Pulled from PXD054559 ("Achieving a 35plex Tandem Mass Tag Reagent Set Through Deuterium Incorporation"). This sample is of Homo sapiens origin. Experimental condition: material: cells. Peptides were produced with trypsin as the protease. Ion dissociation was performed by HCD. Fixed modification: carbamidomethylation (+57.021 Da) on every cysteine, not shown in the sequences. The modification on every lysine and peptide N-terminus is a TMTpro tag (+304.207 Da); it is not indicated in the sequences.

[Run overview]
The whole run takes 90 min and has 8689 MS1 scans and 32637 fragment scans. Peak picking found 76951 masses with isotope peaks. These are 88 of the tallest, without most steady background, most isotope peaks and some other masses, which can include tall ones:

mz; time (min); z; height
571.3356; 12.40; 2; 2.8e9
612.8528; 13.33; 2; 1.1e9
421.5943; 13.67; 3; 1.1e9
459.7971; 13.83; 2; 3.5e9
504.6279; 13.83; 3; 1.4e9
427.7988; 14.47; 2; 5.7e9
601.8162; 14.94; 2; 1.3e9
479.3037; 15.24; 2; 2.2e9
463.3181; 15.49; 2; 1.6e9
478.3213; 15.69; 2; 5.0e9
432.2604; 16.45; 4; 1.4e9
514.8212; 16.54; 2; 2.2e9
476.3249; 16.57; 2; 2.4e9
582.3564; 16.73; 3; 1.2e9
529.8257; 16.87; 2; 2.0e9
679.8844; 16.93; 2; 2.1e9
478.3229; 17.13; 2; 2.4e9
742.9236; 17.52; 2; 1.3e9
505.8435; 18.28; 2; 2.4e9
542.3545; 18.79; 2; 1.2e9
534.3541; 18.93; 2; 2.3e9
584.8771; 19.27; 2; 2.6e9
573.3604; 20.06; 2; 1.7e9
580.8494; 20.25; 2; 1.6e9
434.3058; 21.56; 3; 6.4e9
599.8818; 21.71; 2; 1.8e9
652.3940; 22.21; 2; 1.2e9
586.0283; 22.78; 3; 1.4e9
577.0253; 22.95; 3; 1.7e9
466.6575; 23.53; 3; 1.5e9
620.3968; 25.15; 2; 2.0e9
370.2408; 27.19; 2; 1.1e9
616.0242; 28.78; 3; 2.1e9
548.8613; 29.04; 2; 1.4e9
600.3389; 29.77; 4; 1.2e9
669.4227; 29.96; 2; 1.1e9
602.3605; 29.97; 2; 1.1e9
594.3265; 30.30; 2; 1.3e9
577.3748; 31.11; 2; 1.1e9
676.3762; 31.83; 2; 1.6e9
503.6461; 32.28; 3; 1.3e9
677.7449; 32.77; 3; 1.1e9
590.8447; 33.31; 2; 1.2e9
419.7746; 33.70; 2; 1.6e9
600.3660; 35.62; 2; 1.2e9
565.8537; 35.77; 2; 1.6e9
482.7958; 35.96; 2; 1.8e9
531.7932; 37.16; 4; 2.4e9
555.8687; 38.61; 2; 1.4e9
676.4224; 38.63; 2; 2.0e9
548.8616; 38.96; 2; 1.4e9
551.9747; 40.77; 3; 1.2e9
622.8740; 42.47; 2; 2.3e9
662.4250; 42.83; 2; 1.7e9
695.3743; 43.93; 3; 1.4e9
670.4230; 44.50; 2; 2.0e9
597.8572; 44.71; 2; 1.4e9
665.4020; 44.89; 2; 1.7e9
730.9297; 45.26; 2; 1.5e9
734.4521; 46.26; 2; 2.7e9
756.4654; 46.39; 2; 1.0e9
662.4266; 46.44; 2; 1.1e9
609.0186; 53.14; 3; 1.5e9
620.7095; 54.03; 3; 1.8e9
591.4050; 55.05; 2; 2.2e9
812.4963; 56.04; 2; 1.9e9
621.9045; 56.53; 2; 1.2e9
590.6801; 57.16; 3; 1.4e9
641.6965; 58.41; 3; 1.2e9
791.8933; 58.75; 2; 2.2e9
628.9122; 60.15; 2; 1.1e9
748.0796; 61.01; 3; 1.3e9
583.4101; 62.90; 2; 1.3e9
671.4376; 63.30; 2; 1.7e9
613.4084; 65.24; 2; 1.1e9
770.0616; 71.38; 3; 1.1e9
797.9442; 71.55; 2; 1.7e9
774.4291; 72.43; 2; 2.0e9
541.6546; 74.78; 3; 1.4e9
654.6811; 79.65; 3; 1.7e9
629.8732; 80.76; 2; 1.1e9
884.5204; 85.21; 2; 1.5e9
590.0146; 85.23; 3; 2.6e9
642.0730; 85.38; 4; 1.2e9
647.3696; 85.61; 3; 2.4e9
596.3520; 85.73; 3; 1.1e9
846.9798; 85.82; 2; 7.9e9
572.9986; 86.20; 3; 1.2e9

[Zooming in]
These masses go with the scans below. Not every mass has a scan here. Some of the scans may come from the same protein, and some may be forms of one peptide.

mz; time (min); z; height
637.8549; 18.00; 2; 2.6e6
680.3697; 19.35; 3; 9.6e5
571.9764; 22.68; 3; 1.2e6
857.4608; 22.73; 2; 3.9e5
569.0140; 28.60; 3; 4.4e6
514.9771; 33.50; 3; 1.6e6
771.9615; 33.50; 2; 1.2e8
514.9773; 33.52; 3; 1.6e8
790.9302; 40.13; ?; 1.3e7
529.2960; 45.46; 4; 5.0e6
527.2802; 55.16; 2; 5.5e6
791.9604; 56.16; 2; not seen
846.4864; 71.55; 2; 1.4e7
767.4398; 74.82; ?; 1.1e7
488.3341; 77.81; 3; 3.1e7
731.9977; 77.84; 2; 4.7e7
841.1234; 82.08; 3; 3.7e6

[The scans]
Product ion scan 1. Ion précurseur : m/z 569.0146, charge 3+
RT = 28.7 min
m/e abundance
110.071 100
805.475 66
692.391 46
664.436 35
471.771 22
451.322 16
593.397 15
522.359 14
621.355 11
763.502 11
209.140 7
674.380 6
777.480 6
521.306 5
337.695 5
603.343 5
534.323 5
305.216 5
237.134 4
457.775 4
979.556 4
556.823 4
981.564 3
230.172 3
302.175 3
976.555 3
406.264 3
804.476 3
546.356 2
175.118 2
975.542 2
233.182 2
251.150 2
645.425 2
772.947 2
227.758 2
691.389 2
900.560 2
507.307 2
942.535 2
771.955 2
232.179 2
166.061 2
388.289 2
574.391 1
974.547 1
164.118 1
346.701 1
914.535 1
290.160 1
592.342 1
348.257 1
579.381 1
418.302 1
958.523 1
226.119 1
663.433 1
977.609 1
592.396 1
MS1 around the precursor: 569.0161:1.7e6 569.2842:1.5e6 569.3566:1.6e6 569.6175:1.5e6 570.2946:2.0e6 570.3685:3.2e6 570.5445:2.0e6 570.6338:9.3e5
Suggested sequence: TGASALHVAAAK, almost certain, 99%
Source protein: Protein phosphatase 1 regulatory subunit 12C (PPP1R12C, Q9BZL4)
Marked peaks: 110.071 is imm. H; 209.140 is internal HV-CO; 237.134 is internal HV; 251.150 is internal LH; 305.216 is whole tag; 406.264 is b1; 451.322 is y1; 471.771 is b7++; 521.306 is b8++; 522.359 is y2; 534.323 is b3; 556.823 is b9++; 592.342 is b10++; 593.397 is y3; 603.343 is b4-H2O; 621.355 is b4; 664.436 is y4; 674.380 is b5-H2O; 692.391 is b5; 763.502 is y5; 777.480 is a6; 805.475 is b6; 900.560 is y6; 914.535 is a7; 942.535 is b7

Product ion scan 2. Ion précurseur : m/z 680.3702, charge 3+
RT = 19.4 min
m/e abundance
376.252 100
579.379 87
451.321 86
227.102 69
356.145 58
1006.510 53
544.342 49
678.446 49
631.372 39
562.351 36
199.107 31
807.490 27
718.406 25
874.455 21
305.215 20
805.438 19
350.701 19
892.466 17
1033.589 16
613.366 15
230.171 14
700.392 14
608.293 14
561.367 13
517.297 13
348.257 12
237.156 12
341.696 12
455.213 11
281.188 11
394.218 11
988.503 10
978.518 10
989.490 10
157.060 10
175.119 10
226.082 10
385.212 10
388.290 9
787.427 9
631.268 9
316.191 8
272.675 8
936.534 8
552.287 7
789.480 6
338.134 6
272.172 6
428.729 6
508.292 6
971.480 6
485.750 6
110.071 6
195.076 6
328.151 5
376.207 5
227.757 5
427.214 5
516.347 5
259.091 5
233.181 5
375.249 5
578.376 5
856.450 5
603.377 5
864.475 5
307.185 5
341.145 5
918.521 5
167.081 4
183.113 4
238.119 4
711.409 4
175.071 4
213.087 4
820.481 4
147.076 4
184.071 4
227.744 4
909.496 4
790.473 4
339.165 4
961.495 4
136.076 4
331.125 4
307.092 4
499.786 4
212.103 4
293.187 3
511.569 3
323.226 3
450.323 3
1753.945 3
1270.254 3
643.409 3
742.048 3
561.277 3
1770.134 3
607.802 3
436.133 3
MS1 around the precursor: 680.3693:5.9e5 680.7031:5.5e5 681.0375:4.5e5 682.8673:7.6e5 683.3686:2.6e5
Suggested sequence: APASSSSNPEEVQK, almost certain, 99%
Source protein: Kanadaptin (SLC4A1AP, Q9BWU0)
Marked peaks: 147.076 is internal SS-CO; 157.060 is internal SS-H2O; 175.071 is internal SS; 199.107 is internal PE-CO; 212.103 is internal NP; 227.102 is internal PE; 259.091 is internal EE; 305.215 is whole tag; 338.134 is internal PEE-H2O; 341.145 is internal NPE; 348.257 is a1; 356.145 is internal PEE; 376.252 is b1; 451.321 is y1; 455.213 is internal PEEV; 508.292 is y6-H2O++; 516.347 is a3; 517.297 is y6++; 544.342 is b3; 561.367 is y2-H2O; 562.351 is y2-NH3; 579.379 is y2; 603.377 is a4; 613.366 is b4-H2O; 631.372 is b4; 678.446 is y3; 700.392 is b5-H2O; 718.406 is b5; 787.427 is b6-H2O; 789.480 is y4-H2O; 805.438 is b6; 807.490 is y4; 864.475 is a7; 874.455 is b7-H2O; 892.466 is b7; 918.521 is y5-H2O; 936.534 is y5; 978.518 is a8; 988.503 is b8-H2O; 989.490 is b8-NH3; 1006.510 is b8; 1033.589 is y6

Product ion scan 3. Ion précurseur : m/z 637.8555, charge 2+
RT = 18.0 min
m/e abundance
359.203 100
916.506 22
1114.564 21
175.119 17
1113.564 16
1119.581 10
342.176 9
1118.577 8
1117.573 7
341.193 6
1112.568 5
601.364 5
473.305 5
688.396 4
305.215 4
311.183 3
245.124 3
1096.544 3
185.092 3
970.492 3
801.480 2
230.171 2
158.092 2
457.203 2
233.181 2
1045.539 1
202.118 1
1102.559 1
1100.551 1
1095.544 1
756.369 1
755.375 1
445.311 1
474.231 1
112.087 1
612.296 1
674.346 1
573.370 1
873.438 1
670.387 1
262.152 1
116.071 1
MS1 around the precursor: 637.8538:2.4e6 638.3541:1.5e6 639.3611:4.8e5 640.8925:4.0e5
Suggested sequence: PAQSLDPSR, almost certain, 99%
Source protein: Protein phosphatase 1 regulatory subunit 12C (PPP1R12C, Q9BZL4)
Marked peaks: 112.087 is imm. R-NH3; 158.092 is y1-NH3; 175.119 is y1; 185.092 is internal PS; 245.124 is y2-NH3; 262.152 is y2; 305.215 is whole tag; 341.193 is y3-H2O; 342.176 is y3-NH3; 359.203 is y3; 445.311 is a2; 457.203 is y4-NH3; 473.305 is b2; 474.231 is y4; 573.370 is a3; 601.364 is b3; 670.387 is b4-H2O; 674.346 is y6; 688.396 is b4; 801.480 is b5; 873.438 is y8; 916.506 is b6

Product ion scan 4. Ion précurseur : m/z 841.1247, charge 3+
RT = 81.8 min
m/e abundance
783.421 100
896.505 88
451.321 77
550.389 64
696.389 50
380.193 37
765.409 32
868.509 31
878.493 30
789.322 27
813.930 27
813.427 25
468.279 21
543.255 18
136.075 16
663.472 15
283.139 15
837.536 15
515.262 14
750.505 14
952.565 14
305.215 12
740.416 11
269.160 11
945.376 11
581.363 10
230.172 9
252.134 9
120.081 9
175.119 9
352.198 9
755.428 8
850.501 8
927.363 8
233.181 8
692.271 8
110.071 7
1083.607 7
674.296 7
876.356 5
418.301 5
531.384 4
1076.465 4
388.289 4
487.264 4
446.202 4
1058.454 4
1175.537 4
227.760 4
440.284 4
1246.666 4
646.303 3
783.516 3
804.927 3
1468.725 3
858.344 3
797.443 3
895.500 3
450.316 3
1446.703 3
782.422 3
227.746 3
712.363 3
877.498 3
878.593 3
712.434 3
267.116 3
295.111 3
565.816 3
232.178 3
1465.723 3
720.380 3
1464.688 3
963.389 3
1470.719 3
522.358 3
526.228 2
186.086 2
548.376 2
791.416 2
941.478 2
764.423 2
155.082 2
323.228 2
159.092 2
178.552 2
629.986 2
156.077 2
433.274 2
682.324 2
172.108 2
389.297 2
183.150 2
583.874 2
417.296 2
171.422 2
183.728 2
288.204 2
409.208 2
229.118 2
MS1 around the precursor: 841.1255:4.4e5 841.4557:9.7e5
Suggested sequence: YLDSIPPGQYMDSSLVK, almost certain, 99%
Source protein: Cyclin-dependent kinase 1 (CDK1, P06493)
Marked peaks: 136.075 is imm. Y; 155.082 is internal PG; 186.086 is internal GQ; 229.118 is internal LD; 252.134 is internal PPG; 267.116 is internal YM-CO; 283.139 is internal PGQ; 295.111 is internal YM; 305.215 is whole tag; 380.193 is internal PPGQ; 440.284 is a1; 446.202 is internal PGQY; 451.321 is y1; 468.279 is b1; 543.255 is internal PPGQY; 550.389 is y2; 581.363 is b2; 663.472 is y3; 674.296 is internal PPGQYM; 692.271 is internal PGQYMD; 696.389 is b3; 750.505 is y4; 755.428 is a4; 765.409 is b4-H2O; 783.421 is b4; 813.427 is y12++; 813.930 is y12++ isotope; 837.536 is y5; 868.509 is a5; 878.493 is b5-H2O; 896.505 is b5; 952.565 is y6; 1083.607 is y7; 1246.666 is y8

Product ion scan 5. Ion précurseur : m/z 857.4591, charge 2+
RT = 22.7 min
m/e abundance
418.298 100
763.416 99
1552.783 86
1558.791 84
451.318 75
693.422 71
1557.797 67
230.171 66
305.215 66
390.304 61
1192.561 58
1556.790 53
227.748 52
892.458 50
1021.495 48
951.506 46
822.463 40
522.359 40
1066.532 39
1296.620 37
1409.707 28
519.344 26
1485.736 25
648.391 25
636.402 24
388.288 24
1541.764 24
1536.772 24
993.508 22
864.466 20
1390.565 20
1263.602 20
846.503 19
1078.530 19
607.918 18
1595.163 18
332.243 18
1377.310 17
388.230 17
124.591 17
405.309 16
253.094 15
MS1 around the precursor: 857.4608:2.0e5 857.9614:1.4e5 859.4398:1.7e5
Suggested sequence: LTEDEEGNAK, almost certain, 99%
Source protein: Pyruvate dehydrogenase protein X component, mitochondrial (PDHX, O00330)
Marked peaks: 305.215 is whole tag; 390.304 is a1; 418.298 is b1; 451.318 is y1; 519.344 is b2; 522.359 is y2; 636.402 is y3; 648.391 is b3; 693.422 is y4; 763.416 is b4; 822.463 is y5; 864.466 is a5; 892.458 is b5; 951.506 is y6; 993.508 is a6; 1021.495 is b6; 1066.532 is y7; 1078.530 is b7; 1192.561 is b8; 1263.602 is b9; 1296.620 is y9

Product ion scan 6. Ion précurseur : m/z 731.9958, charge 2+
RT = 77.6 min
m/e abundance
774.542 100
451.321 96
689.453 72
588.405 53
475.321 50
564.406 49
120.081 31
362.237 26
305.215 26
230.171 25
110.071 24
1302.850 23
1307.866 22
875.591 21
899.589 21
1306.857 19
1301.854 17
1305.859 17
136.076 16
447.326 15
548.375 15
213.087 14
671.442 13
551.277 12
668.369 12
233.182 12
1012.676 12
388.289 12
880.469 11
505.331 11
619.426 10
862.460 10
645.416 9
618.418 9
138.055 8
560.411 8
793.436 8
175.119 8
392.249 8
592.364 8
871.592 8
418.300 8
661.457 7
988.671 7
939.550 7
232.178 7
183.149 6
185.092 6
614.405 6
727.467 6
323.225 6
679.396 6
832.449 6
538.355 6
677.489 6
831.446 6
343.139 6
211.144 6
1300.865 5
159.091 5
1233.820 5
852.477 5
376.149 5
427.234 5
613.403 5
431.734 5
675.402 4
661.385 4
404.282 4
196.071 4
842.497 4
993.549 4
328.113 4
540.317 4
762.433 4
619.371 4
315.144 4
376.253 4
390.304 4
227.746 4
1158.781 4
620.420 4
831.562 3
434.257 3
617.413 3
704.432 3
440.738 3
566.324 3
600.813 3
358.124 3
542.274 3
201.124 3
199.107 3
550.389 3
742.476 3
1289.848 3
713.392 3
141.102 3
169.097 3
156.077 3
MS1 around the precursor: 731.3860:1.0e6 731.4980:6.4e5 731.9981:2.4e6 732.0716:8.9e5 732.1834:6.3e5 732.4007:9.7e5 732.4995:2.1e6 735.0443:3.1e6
Suggested sequence: GLLTPIIK, almost certain, 99%
Source protein: Pyruvate dehydrogenase protein X component, mitochondrial (PDHX, O00330)
Marked peaks: 183.149 is internal PI-CO; 199.107 is internal TP; 211.144 is internal PI; 305.215 is whole tag; 362.237 is b1; 447.326 is a2; 451.321 is y1; 475.321 is b2; 560.411 is a3; 564.406 is y2; 588.405 is b3; 661.457 is a4; 671.442 is b4-H2O; 677.489 is y3; 689.453 is b4; 774.542 is y4; 871.592 is a6; 875.591 is y5; 899.589 is b6; 988.671 is y6; 1012.676 is b7

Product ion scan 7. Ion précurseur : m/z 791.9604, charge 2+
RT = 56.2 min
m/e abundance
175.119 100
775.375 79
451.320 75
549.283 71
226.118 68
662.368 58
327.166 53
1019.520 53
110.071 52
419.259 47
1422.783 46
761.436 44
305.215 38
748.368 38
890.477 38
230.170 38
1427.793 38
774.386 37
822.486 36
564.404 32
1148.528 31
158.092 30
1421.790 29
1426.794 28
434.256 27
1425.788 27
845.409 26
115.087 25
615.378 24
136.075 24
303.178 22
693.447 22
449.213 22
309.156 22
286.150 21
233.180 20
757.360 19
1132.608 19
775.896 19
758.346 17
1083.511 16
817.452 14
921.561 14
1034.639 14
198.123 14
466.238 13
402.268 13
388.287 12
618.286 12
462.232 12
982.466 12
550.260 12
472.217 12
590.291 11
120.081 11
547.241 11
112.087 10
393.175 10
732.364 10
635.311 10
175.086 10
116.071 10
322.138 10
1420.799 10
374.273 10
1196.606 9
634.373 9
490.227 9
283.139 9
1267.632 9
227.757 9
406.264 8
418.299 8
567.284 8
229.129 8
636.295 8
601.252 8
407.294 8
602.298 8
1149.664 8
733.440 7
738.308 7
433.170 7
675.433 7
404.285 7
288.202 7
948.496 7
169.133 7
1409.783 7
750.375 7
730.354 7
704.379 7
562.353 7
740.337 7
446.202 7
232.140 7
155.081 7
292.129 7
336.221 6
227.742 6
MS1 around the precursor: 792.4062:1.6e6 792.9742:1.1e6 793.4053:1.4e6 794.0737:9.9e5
Suggested sequence: EDLVEEIK, almost certain, 99%
Source protein: Histidine--tRNA ligase, cytoplasmic (HARS1, P12081)
Marked peaks: 305.215 is whole tag; 406.264 is a1; 434.256 is b1; 451.320 is y1; 549.283 is b2; 564.404 is y2; 634.373 is a3; 662.368 is b3; 675.433 is y3-H2O; 693.447 is y3; 733.440 is a4; 761.436 is b4; 822.486 is y4; 890.477 is b5; 921.561 is y5; 1019.520 is b6; 1034.639 is y6; 1132.608 is b7; 1149.664 is y7

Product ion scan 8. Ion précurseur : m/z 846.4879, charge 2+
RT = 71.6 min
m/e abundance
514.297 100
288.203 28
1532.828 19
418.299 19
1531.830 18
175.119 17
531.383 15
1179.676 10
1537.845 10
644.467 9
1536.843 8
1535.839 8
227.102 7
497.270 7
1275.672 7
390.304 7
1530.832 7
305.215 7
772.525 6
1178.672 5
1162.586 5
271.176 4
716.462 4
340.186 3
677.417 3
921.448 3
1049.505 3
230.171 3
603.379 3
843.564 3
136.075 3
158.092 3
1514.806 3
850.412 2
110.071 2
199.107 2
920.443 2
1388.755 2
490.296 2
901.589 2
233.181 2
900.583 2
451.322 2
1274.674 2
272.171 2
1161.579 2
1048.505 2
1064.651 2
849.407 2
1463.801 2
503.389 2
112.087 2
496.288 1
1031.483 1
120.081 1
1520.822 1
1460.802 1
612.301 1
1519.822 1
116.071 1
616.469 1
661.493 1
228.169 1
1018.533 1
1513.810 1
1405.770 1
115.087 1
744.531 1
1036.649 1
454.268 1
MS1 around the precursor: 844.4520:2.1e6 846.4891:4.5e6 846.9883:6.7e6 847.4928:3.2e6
Suggested sequence: LLLQAGYDPELR, almost certain, 99%
Source protein: Protein phosphatase 1 regulatory subunit 12C (PPP1R12C, Q9BZL4)
Marked peaks: 112.087 is imm. R-NH3; 136.075 is imm. Y; 158.092 is y1-NH3; 175.119 is y1; 199.107 is internal PE-CO; 227.102 is internal PE; 271.176 is y2-NH3; 288.203 is y2; 305.215 is whole tag; 340.186 is internal PEL; 390.304 is a1; 418.299 is b1; 496.288 is y4-H2O; 497.270 is y4-NH3; 503.389 is a2; 514.297 is y4; 531.383 is b2; 612.301 is y5-NH3; 616.469 is a3; 644.467 is b3; 744.531 is a4; 772.525 is b4; 843.564 is b5; 849.407 is y7; 900.583 is b6; 901.589 is b6 isotope; 920.443 is y8; 1031.483 is y9-NH3; 1048.505 is y9; 1161.579 is y10; 1178.672 is b8; 1274.674 is y11

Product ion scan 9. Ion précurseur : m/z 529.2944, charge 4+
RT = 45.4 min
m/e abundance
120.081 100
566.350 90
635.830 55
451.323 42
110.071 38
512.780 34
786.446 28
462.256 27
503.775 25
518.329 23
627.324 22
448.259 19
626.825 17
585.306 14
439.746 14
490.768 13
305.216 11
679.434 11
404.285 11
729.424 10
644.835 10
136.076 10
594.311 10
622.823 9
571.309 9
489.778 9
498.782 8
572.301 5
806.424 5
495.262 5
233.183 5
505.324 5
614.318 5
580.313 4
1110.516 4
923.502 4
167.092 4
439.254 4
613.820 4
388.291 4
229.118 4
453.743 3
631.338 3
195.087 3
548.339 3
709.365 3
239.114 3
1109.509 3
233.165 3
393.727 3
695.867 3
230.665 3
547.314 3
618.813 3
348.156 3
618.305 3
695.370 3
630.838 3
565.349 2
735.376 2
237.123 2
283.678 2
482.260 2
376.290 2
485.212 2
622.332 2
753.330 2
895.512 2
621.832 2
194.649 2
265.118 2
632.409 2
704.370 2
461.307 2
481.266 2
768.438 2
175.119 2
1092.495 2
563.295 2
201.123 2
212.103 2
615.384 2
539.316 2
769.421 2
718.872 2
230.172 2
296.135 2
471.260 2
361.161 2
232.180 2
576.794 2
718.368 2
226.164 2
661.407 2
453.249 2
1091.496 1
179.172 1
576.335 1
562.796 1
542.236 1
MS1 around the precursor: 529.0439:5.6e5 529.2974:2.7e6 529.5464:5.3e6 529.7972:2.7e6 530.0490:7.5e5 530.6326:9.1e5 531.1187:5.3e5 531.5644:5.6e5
Suggested sequence: VNPNGHTYTFIDK, almost certain, 99%
Source protein: Melanoma-associated antigen B2 (MAGEB2, O15479)
Marked peaks: 110.071 is imm. H; 120.081 is imm. F; 136.076 is imm. Y; 167.092 is internal GH-CO; 195.087 is internal GH; 201.123 is internal ID-CO; 212.103 is internal NP; 226.164 is y1++; 229.118 is internal ID; 237.123 is internal TY-CO; 239.114 is internal HT; 265.118 is internal TY; 283.678 is y2++; 296.135 is internal GHT; 305.216 is whole tag; 376.290 is a1; 404.285 is b1; 451.323 is y1; 453.249 is b6-H2O++; 453.743 is b6-NH3++; 462.256 is b6++; 503.775 is b7-H2O++; 512.780 is b7++; 518.329 is b2; 548.339 is y2-H2O; 566.350 is y2; 585.306 is b8-H2O++; 594.311 is b8++; 615.384 is b3; 635.830 is b9-H2O++; 644.835 is b9++; 679.434 is y3; 709.365 is b10-H2O++; 718.368 is b10++; 718.872 is b10++ isotope; 729.424 is b4; 768.438 is b5-H2O; 769.421 is b5-NH3; 786.446 is b5; 895.512 is a6; 923.502 is b6

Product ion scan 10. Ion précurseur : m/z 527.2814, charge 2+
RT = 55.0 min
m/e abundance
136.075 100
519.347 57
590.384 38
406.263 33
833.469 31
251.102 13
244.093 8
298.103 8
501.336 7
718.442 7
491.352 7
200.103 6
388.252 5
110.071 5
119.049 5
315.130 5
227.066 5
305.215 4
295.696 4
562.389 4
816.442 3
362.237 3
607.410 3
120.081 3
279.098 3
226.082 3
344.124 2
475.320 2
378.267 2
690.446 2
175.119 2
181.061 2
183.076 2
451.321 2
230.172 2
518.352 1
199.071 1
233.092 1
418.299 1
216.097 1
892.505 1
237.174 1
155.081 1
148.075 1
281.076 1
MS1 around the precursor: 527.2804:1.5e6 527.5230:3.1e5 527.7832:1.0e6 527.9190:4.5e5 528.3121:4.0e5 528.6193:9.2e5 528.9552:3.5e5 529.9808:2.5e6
Suggested sequence: no reliable match

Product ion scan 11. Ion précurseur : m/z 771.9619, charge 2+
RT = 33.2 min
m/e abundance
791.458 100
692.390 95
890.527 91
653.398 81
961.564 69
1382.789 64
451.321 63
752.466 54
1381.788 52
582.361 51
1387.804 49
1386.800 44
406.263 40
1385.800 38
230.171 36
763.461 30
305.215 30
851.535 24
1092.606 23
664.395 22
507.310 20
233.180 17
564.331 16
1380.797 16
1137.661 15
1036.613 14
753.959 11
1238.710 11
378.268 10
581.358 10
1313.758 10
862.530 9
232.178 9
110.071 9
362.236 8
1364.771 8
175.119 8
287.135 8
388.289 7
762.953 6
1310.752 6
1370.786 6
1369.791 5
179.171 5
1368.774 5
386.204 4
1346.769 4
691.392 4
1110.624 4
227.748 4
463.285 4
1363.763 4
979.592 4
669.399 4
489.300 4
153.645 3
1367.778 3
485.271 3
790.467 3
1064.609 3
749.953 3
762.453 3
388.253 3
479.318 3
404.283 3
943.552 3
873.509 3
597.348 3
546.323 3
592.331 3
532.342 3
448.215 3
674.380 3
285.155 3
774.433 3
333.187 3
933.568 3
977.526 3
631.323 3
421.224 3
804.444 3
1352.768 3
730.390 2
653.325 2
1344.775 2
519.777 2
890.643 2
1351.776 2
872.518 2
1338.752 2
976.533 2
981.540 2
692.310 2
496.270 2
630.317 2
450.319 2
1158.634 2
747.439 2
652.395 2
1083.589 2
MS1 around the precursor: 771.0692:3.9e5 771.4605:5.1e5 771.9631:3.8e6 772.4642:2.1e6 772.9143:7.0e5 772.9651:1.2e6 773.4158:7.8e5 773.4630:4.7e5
Suggested sequence: TTGQVVAMK, almost certain, 99%
Source protein: Cyclin-dependent kinase 1 (CDK1, P06493)
Marked peaks: 285.155 is internal GQV; 287.135 is internal TGQ; 305.215 is whole tag; 378.268 is a1; 386.204 is internal TGQV; 406.263 is b1; 451.321 is y1; 479.318 is a2; 489.300 is b2-H2O; 507.310 is b2; 546.323 is b3-H2O; 564.331 is b3; 582.361 is y2; 653.398 is y3; 664.395 is a4; 674.380 is b4-H2O; 692.390 is b4; 752.466 is y4; 762.953 is parent-H2O++; 763.461 is a5; 774.433 is b5-NH3; 791.458 is b5; 851.535 is y5; 862.530 is a6; 872.518 is b6-H2O; 890.527 is b6; 933.568 is a7; 943.552 is b7-H2O; 961.564 is b7; 979.592 is y6; 1036.613 is y7; 1064.609 is a8; 1092.606 is b8; 1137.661 is y8

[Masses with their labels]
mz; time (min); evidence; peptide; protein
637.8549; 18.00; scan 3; PAQSLDPSR; PPP1R12C
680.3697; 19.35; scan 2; APASSSSNPEEVQK; SLC4A1AP
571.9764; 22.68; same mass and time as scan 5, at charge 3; LTEDEEGNAK; PDHX
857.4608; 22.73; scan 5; LTEDEEGNAK; PDHX
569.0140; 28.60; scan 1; TGASALHVAAAK; PPP1R12C
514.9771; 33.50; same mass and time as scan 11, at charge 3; TTGQVVAMK; CDK1
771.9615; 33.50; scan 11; TTGQVVAMK; CDK1
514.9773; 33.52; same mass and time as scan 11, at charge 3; TTGQVVAMK; CDK1
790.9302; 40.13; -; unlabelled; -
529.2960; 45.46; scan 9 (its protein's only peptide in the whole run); VNPNGHTYTFIDK; MAGEB2 (rests on one peptide)
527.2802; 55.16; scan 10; unlabelled; -
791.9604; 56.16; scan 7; EDLVEEIK; HARS1
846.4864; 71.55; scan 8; LLLQAGYDPELR; PPP1R12C
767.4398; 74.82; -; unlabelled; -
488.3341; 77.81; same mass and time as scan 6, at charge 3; GLLTPIIK; PDHX
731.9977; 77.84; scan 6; GLLTPIIK; PDHX
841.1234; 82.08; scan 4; YLDSIPPGQYMDSSLVK; CDK1

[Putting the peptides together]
- Scans 1, 3 and 8: 3 peptides of Protein phosphatase 1 regulatory subunit 12C (PPP1R12C, Q9BZL4). These scans cover residues 226-237, 245-256 and 584-592 of its 782 residues.
- Scans 4 and 11: 2 peptides of Cyclin-dependent kinase 1 (CDK1, P06493). These scans cover residues 25-33 and 90-106 of its 297 residues.
- Scans 5 and 6: 2 peptides of Pyruvate dehydrogenase protein X component, mitochondrial (PDHX, O00330). These scans cover residues 372-379 and 451-460 of its 501 residues.